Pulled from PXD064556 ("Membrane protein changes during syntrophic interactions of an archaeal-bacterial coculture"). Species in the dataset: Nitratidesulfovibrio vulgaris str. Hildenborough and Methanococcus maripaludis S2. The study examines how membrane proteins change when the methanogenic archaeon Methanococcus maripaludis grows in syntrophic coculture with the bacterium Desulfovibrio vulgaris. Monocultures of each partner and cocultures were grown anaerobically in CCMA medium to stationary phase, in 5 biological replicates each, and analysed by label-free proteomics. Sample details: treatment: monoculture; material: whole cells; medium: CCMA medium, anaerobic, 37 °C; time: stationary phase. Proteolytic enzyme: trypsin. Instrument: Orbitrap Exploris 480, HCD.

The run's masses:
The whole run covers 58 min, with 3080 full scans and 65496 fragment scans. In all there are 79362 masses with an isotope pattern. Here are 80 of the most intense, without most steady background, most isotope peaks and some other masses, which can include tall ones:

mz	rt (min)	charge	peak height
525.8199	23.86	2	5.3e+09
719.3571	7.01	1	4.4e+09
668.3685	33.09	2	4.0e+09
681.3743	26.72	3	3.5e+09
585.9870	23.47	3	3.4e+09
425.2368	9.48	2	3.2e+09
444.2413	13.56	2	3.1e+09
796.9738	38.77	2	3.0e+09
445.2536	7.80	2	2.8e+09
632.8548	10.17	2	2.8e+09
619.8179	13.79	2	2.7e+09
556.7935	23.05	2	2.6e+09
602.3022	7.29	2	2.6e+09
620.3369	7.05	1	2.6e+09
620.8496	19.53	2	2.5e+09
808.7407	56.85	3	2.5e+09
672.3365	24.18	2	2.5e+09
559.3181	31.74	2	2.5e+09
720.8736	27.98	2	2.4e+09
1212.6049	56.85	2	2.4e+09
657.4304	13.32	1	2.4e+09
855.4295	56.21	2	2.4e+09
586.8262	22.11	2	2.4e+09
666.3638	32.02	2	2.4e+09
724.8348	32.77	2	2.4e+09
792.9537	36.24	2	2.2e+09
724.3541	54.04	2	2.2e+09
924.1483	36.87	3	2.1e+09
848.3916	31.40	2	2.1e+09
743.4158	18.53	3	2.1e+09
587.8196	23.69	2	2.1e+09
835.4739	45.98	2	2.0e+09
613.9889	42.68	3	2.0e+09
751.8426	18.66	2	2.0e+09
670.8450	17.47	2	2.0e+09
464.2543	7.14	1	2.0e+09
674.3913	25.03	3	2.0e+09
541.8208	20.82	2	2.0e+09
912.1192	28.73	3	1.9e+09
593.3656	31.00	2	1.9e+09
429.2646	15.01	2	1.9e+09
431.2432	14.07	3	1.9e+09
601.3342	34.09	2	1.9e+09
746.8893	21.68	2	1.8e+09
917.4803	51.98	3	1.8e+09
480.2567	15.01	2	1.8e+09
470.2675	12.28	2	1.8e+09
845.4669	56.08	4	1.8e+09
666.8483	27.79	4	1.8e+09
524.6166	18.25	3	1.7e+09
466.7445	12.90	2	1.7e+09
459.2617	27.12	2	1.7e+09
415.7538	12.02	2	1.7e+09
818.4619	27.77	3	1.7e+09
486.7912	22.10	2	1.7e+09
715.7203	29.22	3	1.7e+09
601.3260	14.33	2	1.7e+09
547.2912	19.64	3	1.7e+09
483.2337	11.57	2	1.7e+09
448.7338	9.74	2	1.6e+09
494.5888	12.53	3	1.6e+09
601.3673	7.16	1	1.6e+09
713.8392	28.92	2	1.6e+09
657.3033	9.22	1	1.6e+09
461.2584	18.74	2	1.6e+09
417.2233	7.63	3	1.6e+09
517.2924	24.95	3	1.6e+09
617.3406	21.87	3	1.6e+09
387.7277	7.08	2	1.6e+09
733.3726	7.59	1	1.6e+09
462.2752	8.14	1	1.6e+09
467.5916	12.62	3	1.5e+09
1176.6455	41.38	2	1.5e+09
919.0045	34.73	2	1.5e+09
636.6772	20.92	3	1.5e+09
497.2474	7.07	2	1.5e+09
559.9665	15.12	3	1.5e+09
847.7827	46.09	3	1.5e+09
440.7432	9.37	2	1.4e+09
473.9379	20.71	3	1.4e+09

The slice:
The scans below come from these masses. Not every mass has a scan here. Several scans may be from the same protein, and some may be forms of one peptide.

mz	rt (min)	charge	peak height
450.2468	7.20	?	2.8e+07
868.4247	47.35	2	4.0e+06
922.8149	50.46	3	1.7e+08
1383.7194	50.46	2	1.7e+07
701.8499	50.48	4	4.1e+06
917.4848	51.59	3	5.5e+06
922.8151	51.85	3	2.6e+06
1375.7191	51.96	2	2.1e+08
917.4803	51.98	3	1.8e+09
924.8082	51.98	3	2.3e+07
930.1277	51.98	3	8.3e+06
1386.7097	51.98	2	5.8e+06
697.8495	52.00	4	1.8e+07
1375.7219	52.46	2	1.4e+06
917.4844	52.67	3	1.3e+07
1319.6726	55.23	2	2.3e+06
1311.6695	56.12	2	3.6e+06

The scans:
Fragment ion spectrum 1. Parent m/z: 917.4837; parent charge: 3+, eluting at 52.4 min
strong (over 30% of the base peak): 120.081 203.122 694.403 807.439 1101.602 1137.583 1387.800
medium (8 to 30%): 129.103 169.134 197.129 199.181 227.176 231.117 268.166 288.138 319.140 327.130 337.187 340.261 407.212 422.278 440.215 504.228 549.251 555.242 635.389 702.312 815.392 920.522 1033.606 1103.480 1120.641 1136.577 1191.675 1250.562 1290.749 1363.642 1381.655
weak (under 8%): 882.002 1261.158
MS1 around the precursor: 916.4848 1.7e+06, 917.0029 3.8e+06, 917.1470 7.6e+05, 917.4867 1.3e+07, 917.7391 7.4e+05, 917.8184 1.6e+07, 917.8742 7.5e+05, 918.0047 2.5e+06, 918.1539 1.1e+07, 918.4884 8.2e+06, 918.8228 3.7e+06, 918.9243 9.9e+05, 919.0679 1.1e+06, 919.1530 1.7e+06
Matches: {"MVGFNPDNIDFIPVASLLGDNVFKK": "99%"}
Ion assignments:
m/z 120.081: Imm-F
m/z 129.103: y1-H2O
m/z 169.134: PV-CO internal
m/z 197.129: PV internal
m/z 199.181: LL-CO internal
m/z 203.122: a2
m/z 227.176: LL internal
m/z 231.117: b2
m/z 268.166: PVA internal
m/z 288.138: b3
m/z 319.140: GFN internal
m/z 327.130: NPD internal
m/z 422.278: y3
m/z 440.215: PDNI internal
m/z 549.251: b5
m/z 555.242: PDNID internal
m/z 635.389: y5
m/z 694.403: y13++
m/z 702.312: PDNIDF internal
m/z 807.439: y7
m/z 882.002: y16++
m/z 920.522: y8
m/z 1033.606: y9
m/z 1101.602: y20++
m/z 1103.480: b10
m/z 1120.641: y10
m/z 1191.675: y11
m/z 1250.562: b11
m/z 1290.749: y12
m/z 1363.642: b12
m/z 1387.800: y13

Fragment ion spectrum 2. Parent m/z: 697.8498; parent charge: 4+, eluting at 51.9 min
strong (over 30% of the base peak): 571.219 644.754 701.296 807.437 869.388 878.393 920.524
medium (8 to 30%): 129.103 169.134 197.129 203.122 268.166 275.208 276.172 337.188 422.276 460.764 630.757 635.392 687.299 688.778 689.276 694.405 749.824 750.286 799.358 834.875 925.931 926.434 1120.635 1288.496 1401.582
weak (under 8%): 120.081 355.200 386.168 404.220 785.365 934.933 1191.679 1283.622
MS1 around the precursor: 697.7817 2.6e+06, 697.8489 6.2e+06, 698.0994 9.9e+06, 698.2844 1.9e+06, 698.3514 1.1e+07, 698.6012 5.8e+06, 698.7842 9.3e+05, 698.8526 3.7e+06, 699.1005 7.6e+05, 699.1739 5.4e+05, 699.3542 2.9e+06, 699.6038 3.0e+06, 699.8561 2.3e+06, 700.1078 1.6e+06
Matches: {"MVGFNPDNIDFIPVASLLGDNVFKK and a calcium ion in place of two protons (+37.947 Da), position not fixed by the fragments": "40%"}
Ion assignments:
m/z 120.081: Imm-F
m/z 129.103: y1-H2O
m/z 203.122: a2
m/z 268.166: PVA internal
m/z 275.208: y2
m/z 355.200: PVAS internal
m/z 386.168: GDNV internal
m/z 404.220: y7++
m/z 422.276: y3
m/z 460.764: y8++
m/z 635.392: y5
m/z 694.405: y13++
m/z 807.437: y7
m/z 920.524: y8
m/z 1120.635: y10
m/z 1191.679: y11
m/z 1288.496: b11
m/z 1401.582: b12

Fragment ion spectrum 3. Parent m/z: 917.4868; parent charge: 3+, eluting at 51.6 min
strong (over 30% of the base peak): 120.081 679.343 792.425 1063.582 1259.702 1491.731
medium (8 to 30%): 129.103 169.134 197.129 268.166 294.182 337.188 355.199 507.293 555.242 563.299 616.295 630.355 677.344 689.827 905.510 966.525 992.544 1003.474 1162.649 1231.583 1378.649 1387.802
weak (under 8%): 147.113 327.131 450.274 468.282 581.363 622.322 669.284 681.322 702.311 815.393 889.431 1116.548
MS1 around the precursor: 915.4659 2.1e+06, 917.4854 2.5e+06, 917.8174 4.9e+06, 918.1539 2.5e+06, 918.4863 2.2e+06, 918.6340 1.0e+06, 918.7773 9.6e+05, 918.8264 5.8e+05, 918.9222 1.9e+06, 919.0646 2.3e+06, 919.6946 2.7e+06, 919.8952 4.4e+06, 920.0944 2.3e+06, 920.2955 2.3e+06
Matches: {"MVGFNPDNIDFIPVASLLGDNVFKK": "60%"}
Ion assignments:
m/z 120.081: Imm-F
m/z 129.103: y1-H2O
m/z 147.113: y1
m/z 1387.802: y13

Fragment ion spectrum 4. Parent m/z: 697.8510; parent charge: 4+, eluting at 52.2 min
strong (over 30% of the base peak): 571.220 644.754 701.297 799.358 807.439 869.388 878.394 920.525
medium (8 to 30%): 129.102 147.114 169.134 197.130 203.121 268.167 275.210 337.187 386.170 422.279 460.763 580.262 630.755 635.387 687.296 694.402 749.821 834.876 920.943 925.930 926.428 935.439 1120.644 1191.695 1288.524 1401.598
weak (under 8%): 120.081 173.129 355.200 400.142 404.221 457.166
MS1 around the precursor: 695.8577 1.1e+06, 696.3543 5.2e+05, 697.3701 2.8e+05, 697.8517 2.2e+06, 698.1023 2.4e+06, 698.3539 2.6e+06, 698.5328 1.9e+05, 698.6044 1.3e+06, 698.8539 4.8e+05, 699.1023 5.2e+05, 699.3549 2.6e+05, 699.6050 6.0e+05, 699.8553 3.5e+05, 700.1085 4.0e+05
Matches: {"MVGFNPDNIDFIPVASLLGDNVFKK, carrying a potassium ion in place of a proton (+37.956 Da) at an undetermined site": "40%"}
Ion assignments:
m/z 120.081: Imm-F
m/z 129.102: y1-H2O
m/z 147.114: y1
m/z 203.121: a2
m/z 268.167: PVA internal
m/z 275.210: y2
m/z 355.200: PVAS internal
m/z 386.170: GDNV internal
m/z 404.221: y7++
m/z 422.279: y3
m/z 460.763: y8++
m/z 635.387: y5
m/z 694.402: y13++
m/z 807.439: y7
m/z 920.525: y8
m/z 1120.644: y10
m/z 1288.524: b11
m/z 1401.598: b12

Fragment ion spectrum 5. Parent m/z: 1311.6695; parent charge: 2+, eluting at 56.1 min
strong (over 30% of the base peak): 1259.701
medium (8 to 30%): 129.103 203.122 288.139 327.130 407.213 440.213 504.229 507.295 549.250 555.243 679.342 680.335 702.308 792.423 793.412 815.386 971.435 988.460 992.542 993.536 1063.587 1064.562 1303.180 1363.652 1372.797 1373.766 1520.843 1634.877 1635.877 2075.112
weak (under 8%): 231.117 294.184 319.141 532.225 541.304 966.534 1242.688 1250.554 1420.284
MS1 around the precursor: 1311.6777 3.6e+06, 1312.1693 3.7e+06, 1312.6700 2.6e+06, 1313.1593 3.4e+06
Relative to scan 1, the neutral mass is about 128.10 Da lighter. Shared peaks include that scan's b2, b3, b5, b11 and b12. Shifted by that mass: scan 1's y5 to 507.295 (y4 here), y7 to 679.342 (y6 here), y8 to 792.423 (y7 here), y10 to 992.542 (y9 here), y11 to 1063.587 (y10 here).
Matches: {"MVGFNPDNIDFIPVASLLGDNVFK": "99%"}
Ion assignments:
m/z 129.103: y1-H2O
m/z 203.122: a2
m/z 231.117: b2
m/z 288.139: b3
m/z 294.184: y2
m/z 319.141: GFN internal
m/z 327.130: NPD internal
m/z 440.213: PDNI internal
m/z 507.295: y4
m/z 532.225: b5-NH3
m/z 549.250: b5
m/z 555.243: PDNID internal
m/z 679.342: y6
m/z 702.308: PDNIDF internal
m/z 792.423: y7
m/z 971.435: b9-NH3
m/z 988.460: b9
m/z 992.542: y9
m/z 1063.587: y10
m/z 1242.688: y12-NH3
m/z 1250.554: b11
m/z 1259.701: y12
m/z 1303.180: prec-NH3++
m/z 1363.652: b12
m/z 1372.797: y13
m/z 1634.877: y15
m/z 1635.877: y15 isotope

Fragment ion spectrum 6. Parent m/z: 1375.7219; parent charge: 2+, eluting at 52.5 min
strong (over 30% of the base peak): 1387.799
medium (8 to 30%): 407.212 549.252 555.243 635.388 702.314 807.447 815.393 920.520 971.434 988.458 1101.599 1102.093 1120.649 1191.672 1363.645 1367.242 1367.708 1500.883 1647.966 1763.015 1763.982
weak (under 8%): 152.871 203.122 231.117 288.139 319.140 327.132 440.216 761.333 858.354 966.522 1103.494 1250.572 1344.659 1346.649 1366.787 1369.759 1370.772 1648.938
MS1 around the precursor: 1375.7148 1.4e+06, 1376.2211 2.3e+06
The same neutral mass as scan 1, at another charge and at about the same time. Shared peaks include scan 1's b12, y5, y7, y8, y10, y11, y13 and y20++.
Matches: {"MVGFNPDNIDFIPVASLLGDNVFKK": "99%"}
Ion assignments:
m/z 203.122: a2
m/z 231.117: b2
m/z 288.139: b3
m/z 319.140: GFN internal
m/z 327.132: NPD internal
m/z 440.216: PDNI internal
m/z 549.252: b5
m/z 555.243: PDNID internal
m/z 635.388: y5
m/z 702.314: PDNIDF internal
m/z 761.333: b7
m/z 807.447: y7
m/z 858.354: b8-NH3
m/z 920.520: y8
m/z 971.434: b9-NH3
m/z 988.458: b9
m/z 1101.599: y20++
m/z 1102.093: y20++ isotope
m/z 1103.494: b10
m/z 1120.649: y10
m/z 1191.672: y11
m/z 1250.572: b11
m/z 1363.645: b12
m/z 1370.772: y13-NH3
m/z 1387.799: y13
m/z 1500.883: y14
m/z 1647.966: y15

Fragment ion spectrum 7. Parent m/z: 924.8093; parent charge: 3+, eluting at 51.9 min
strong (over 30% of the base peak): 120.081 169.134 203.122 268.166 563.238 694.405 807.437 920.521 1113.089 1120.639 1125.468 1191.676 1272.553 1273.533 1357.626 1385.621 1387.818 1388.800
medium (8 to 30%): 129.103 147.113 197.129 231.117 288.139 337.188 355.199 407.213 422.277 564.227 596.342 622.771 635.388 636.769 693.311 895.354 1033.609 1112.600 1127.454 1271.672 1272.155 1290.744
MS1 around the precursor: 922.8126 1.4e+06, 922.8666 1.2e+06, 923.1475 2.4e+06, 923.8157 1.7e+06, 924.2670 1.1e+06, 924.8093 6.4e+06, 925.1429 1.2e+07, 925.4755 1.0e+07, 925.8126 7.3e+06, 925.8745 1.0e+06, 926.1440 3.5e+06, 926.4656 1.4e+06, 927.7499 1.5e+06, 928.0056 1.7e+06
Compared with scan 1, the neutral mass is about 21.98 Da heavier. The peaks in common include that scan's y5, y7, y8, y9, y10, y11, y12 and y13++. Moved by the same mass: that scan's b10 to 1125.468, b12 to 1385.621.
Matches: {"MVGFNPDNIDFIPVASLLGDNVFKK with a sodium ion in place of a proton (+21.982 Da) (unlocalised)": "90%"}
Ion assignments:
m/z 120.081: Imm-F
m/z 129.103: y1-H2O
m/z 147.113: y1
m/z 169.134: PV-CO internal
m/z 197.129: PV internal
m/z 203.122: a2
m/z 231.117: b2
m/z 268.166: PVA internal
m/z 288.139: b3
m/z 355.199: PVAS internal
m/z 422.277: y3
m/z 596.342: y11++
m/z 635.388: y5
m/z 694.405: y13++
m/z 807.437: y7
m/z 920.521: y8
m/z 1033.609: y9
m/z 1120.639: y10
m/z 1125.468: b10
m/z 1191.676: y11
m/z 1290.744: y12
m/z 1357.626: a12
m/z 1385.621: b12

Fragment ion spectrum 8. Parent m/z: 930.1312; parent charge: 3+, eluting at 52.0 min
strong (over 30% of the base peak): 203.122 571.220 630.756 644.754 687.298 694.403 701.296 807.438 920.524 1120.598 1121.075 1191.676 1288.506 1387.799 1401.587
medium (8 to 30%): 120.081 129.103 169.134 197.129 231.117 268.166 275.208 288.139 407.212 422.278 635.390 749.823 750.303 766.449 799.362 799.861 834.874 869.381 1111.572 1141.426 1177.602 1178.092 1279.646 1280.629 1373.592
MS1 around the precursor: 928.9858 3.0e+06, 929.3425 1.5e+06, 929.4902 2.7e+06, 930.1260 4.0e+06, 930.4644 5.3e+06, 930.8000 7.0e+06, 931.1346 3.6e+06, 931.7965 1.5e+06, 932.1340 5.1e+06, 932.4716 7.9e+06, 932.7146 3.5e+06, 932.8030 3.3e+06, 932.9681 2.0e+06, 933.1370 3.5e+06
Compared with scan 1, this peptide measures about 37.94 Da heavier. Recurring here: scan 1's b3, y3, y5, y7, y8, y11, y13 and y13++. Moved by the same mass: that scan's b10 to 1141.426, b11 to 1288.506, b12 to 1401.587.
Matches: {"MVGFNPDNIDFIPVASLLGDNVFKK and a calcium ion in place of two protons (+37.947 Da), position not fixed by the fragments": "90%"}
Ion assignments:
m/z 120.081: Imm-F
m/z 129.103: y1-H2O
m/z 169.134: PV-CO internal
m/z 197.129: PV internal
m/z 203.122: a2
m/z 231.117: b2
m/z 268.166: PVA internal
m/z 275.208: y2
m/z 288.139: b3
m/z 422.278: y3
m/z 635.390: y5
m/z 694.403: y13++
m/z 807.438: y7
m/z 920.524: y8
m/z 1111.572: y20-H2O++
m/z 1141.426: b10
m/z 1177.602: y21++
m/z 1191.676: y11
m/z 1279.646: y23++
m/z 1288.506: b11
m/z 1373.592: a12
m/z 1387.799: y13
m/z 1401.587: b12

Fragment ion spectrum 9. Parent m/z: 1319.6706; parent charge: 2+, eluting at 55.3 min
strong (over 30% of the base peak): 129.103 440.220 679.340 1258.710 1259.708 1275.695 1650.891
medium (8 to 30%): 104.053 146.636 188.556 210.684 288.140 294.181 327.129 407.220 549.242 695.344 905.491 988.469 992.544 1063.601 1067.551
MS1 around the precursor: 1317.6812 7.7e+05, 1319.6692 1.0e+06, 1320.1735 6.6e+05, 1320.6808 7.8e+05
Against scan 5, this peptide measures about 16.00 Da heavier. The peaks in common include that scan's y2, y6, y9 and y12.
Matches: {"M[+15.9949]VGFNPDNIDFIPVASLLGDNVFK": "55%"}
Ion assignments:
m/z 104.053: Imm-M
m/z 129.103: y1-H2O
m/z 294.181: y2
m/z 327.129: NPD internal
m/z 679.340: y6
m/z 905.491: y8
m/z 992.544: y9
m/z 1259.708: y12

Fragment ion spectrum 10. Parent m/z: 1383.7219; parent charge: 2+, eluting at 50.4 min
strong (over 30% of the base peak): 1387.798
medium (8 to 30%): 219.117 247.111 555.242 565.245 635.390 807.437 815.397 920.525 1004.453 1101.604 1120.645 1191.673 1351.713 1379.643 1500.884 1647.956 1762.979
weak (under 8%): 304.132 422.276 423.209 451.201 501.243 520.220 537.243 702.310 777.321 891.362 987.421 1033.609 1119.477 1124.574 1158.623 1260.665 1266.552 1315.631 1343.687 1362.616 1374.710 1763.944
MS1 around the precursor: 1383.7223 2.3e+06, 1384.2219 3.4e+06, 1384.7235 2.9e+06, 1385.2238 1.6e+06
Against scan 1, the neutral mass is about 16.00 Da heavier. The peaks in common include scan 1's y5, y7, y8, y9, y10, y11, y13 and y20++. Shifted by that mass: that scan's b2 to 247.111, b3 to 304.132, b5 to 565.245, b10 to 1119.477, b11 to 1266.552.
Matches: {"M[+15.9949]VGFNPDNIDFIPVASLLGDNVFKK": "99%"}
Ion assignments:
m/z 219.117: a2
m/z 247.111: b2
m/z 304.132: b3
m/z 422.276: y3
m/z 423.209: a4
m/z 451.201: b4
m/z 501.243: b5-CH4SO
m/z 555.242: PDNID internal
m/z 565.245: b5
m/z 635.390: y5
m/z 702.310: PDNIDF internal
m/z 777.321: b7
m/z 807.437: y7
m/z 891.362: b8
m/z 920.525: y8
m/z 987.421: b9-NH3
m/z 1004.453: b9
m/z 1033.609: y9
m/z 1101.604: y20++
m/z 1119.477: b10
m/z 1120.645: y10
m/z 1158.623: y21++
m/z 1191.673: y11
m/z 1260.665: y23++
m/z 1266.552: b11
m/z 1315.631: b12-CH4SO
m/z 1351.713: prec-CH4SO++
m/z 1362.616: b12-NH3
m/z 1374.710: prec-H2O++
m/z 1379.643: b12
m/z 1387.798: y13
m/z 1500.884: y14
m/z 1647.956: y15
m/z 1762.979: y16

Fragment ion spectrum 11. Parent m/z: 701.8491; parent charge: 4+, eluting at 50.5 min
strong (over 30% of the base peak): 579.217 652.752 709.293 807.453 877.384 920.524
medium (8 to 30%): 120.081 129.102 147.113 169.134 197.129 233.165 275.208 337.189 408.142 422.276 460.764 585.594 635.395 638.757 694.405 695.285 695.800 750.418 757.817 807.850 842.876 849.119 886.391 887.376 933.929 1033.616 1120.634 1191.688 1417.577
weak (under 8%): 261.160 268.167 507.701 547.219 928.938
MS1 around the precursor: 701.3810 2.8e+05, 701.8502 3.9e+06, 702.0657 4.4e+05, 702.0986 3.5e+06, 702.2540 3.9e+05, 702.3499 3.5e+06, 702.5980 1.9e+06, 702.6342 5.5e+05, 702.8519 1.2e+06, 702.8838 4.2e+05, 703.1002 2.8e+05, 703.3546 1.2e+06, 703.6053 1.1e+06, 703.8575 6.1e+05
Matches: {"M[+15.9949]VGFNPDNIDFIPVASLLGDNVFKK with a calcium ion in place of two protons (+37.947 Da) (unlocalised)": "40%"}
Ion assignments:
m/z 120.081: Imm-F
m/z 129.102: y1-H2O
m/z 147.113: y1
m/z 268.167: PVA internal
m/z 275.208: y2
m/z 422.276: y3
m/z 460.764: y8++
m/z 635.395: y5
m/z 694.405: y13++
m/z 750.418: y6
m/z 920.524: y8
m/z 1033.616: y9
m/z 1120.634: y10
m/z 1191.688: y11
m/z 1417.577: b12

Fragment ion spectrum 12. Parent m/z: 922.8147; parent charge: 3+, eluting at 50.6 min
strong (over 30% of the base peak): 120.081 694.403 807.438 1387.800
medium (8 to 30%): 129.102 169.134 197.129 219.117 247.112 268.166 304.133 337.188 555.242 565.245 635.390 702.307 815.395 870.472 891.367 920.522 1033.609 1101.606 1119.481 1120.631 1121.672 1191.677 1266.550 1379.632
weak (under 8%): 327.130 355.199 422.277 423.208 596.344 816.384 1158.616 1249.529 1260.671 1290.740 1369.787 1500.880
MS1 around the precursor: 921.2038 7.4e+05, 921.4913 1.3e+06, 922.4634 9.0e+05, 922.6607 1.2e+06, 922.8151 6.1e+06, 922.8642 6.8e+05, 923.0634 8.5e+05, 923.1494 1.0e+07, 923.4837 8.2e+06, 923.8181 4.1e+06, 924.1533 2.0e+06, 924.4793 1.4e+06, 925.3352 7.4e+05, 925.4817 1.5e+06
The same neutral mass as scan 10, at another charge and at about the same time. The peaks in common include scan 10's y9, y10, y11, y13, y14, y20++, y21++ and y23++.
Matches: {"M[+15.9949]VGFNPDNIDFIPVASLLGDNVFKK": "99%"}
Ion assignments:
m/z 120.081: Imm-F
m/z 129.102: y1-H2O
m/z 169.134: PV-CO internal
m/z 197.129: PV internal
m/z 219.117: a2
m/z 247.112: b2
m/z 268.166: PVA internal
m/z 304.133: b3
m/z 327.130: NPD internal
m/z 355.199: PVAS internal
m/z 422.277: y3
m/z 555.242: PDNID internal
m/z 565.245: b5
m/z 596.344: y11++
m/z 635.390: y5
m/z 694.403: y13++
m/z 702.307: PDNIDF internal
m/z 807.438: y7
m/z 891.367: b8
m/z 920.522: y8
m/z 1033.609: y9
m/z 1101.606: y20++
m/z 1119.481: b10
m/z 1120.631: y10
m/z 1158.616: y21++
m/z 1191.677: y11
m/z 1249.529: b11-NH3
m/z 1260.671: y23++
m/z 1266.550: b11
m/z 1290.740: y12
m/z 1369.787: y13-H2O
m/z 1379.632: b12
m/z 1387.800: y13
m/z 1500.880: y14

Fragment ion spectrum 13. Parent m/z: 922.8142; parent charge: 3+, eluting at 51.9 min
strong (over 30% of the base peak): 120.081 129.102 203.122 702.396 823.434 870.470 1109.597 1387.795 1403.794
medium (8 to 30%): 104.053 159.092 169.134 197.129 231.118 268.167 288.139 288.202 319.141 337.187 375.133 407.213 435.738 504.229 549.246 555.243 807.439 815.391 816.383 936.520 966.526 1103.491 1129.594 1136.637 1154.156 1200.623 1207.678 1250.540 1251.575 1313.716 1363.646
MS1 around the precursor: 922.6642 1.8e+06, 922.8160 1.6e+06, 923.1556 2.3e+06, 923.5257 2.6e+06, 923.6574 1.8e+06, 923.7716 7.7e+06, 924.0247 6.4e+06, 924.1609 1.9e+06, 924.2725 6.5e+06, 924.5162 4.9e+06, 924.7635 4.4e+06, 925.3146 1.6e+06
Matches: unknown

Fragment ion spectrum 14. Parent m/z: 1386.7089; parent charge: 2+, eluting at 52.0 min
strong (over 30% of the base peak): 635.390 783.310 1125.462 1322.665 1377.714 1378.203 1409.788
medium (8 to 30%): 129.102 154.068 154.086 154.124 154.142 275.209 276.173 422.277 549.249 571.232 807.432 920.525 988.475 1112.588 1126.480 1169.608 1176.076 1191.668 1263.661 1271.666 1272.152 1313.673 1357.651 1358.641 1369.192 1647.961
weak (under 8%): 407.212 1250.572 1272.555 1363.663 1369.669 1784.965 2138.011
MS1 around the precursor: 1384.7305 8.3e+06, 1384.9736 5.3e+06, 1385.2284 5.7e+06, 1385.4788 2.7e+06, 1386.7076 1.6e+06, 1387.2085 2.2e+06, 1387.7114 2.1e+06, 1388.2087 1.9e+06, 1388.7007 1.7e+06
The same neutral mass as scan 7, at another charge and at about the same time. Shared peaks include scan 7's b10, y3, y5, y7, y8 and y11.
Matches: {"MVGFNPDNIDFIPVASLLGDNVFKK + a sodium ion in place of a proton (+21.982 Da) (site open)": "90%"}
Ion assignments:
m/z 129.102: y1-H2O
m/z 275.209: y2
m/z 276.173: FK internal
m/z 422.277: y3
m/z 549.249: b5
m/z 635.390: y5
m/z 807.432: y7
m/z 920.525: y8
m/z 988.475: b9
m/z 1112.588: y20++
m/z 1125.462: b10
m/z 1169.608: y21++
m/z 1191.668: y11
m/z 1271.666: y23++
m/z 1272.555: b11
m/z 1313.673: b24++
m/z 1377.714: prec-H2O++
m/z 1378.203: prec-NH3++
m/z 1647.961: y15
m/z 1784.965: y16
m/z 2138.011: b20

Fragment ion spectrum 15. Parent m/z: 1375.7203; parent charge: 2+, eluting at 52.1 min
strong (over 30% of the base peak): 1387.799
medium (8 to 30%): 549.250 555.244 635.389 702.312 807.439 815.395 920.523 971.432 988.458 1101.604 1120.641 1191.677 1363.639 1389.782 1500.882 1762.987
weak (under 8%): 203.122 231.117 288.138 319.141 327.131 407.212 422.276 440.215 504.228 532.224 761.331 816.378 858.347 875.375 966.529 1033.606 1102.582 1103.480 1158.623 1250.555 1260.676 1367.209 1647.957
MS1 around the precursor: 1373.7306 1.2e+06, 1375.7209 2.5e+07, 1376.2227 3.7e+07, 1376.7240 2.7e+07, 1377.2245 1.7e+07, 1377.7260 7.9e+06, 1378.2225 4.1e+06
Same precursor as scan 6 and at about the same time. The peaks in common include scan 6's y7, y8, y10, y11, y13, y14, y15 and y20++.
Matches: {"MVGFNPDNIDFIPVASLLGDNVFKK": "99%"}
Ion assignments:
m/z 203.122: a2
m/z 231.117: b2
m/z 288.138: b3
m/z 319.141: GFN internal
m/z 327.131: NPD internal
m/z 422.276: y3
m/z 440.215: PDNI internal
m/z 532.224: b5-NH3
m/z 549.250: b5
m/z 555.244: PDNID internal
m/z 635.389: y5
m/z 702.312: PDNIDF internal
m/z 761.331: b7
m/z 807.439: y7
m/z 858.347: b8-NH3
m/z 875.375: b8
m/z 920.523: y8
m/z 971.432: b9-NH3
m/z 988.458: b9
m/z 1033.606: y9
m/z 1101.604: y20++
m/z 1103.480: b10
m/z 1120.641: y10
m/z 1158.623: y21++
m/z 1191.677: y11
m/z 1250.555: b11
m/z 1363.639: b12
m/z 1367.209: prec-NH3++
m/z 1387.799: y13
m/z 1500.882: y14
m/z 1647.957: y15
m/z 1762.987: y16

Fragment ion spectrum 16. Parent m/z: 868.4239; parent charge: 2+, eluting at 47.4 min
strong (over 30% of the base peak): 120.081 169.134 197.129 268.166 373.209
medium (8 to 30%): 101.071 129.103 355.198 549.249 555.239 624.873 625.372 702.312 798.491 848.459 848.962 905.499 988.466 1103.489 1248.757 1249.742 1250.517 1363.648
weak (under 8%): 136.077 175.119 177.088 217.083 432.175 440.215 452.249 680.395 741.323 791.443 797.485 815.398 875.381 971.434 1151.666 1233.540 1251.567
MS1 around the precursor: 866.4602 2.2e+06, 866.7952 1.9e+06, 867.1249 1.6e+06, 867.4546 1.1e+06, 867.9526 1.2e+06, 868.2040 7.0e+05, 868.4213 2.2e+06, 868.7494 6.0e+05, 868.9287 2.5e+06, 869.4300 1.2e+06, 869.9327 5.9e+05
Compared with scan 5, the neutral mass is about 886.49 Da lighter. The peaks in common include scan 5's b5, b9 and b12. Shifted by that mass: that scan's y12 to 373.209 (y4 here).
Matches: {"MVGFNPDNIDFIPVAS": "90%"}
Ion assignments:
m/z 120.081: Imm-F
m/z 177.088: y2
m/z 268.166: PVA internal
m/z 355.198: y4-H2O
m/z 373.209: y4
m/z 440.215: PDNI internal
m/z 549.249: b5
m/z 702.312: PDNIDF internal
m/z 875.381: b8
m/z 971.434: b9-NH3
m/z 988.466: b9
m/z 1103.489: b10
m/z 1233.540: b11-NH3
m/z 1363.648: b12

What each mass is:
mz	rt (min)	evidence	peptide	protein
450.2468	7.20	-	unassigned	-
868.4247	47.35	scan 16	MVGFNPDNIDFIPVAS	tuf
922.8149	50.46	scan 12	M[+15.9949]VGFNPDNIDFIPVASLLGDNVFKK	tuf
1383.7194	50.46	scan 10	M[+15.9949]VGFNPDNIDFIPVASLLGDNVFKK	tuf
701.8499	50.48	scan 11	M[+15.9949]VGFNPDNIDFIPVASLLGDNVFKK plus a calcium ion in place of two protons (+37.947 Da), site not determined (only a guess)	tuf, if the peptide is right
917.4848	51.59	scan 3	MVGFNPDNIDFIPVASLLGDNVFKK (uncertain)	tuf, if the peptide is right
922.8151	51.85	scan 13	unassigned	-
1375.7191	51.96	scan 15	MVGFNPDNIDFIPVASLLGDNVFKK	tuf
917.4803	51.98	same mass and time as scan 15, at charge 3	MVGFNPDNIDFIPVASLLGDNVFKK	tuf
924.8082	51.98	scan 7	MVGFNPDNIDFIPVASLLGDNVFKK + a sodium ion in place of a proton (+21.982 Da) (site open)	tuf
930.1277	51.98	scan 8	MVGFNPDNIDFIPVASLLGDNVFKK with a calcium ion in place of two protons (+37.947 Da); the site is not settled	tuf
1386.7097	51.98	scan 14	MVGFNPDNIDFIPVASLLGDNVFKK with a sodium ion in place of a proton (+21.982 Da); the site is not settled	tuf
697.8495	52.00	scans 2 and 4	MVGFNPDNIDFIPVASLLGDNVFKK, carrying a potassium ion in place of a proton (+37.956 Da) at an undetermined site (only a guess)	tuf, if the peptide is right
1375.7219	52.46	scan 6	MVGFNPDNIDFIPVASLLGDNVFKK	tuf
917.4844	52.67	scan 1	MVGFNPDNIDFIPVASLLGDNVFKK	tuf
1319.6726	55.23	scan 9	M[+15.9949]VGFNPDNIDFIPVASLLGDNVFK (uncertain)	tuf, if the peptide is right
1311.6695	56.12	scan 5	MVGFNPDNIDFIPVASLLGDNVFK	tuf

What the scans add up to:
- Scans 1, 5, 6, 7, 8, 10, 12, 14, 15 and 16: 3 peptides of Elongation factor 1-alpha (tuf, Q6LXI1). These scans cover residues 175-199 of its 428 residues. Scans 2, 3, 4, 9 and 11 may belong here too.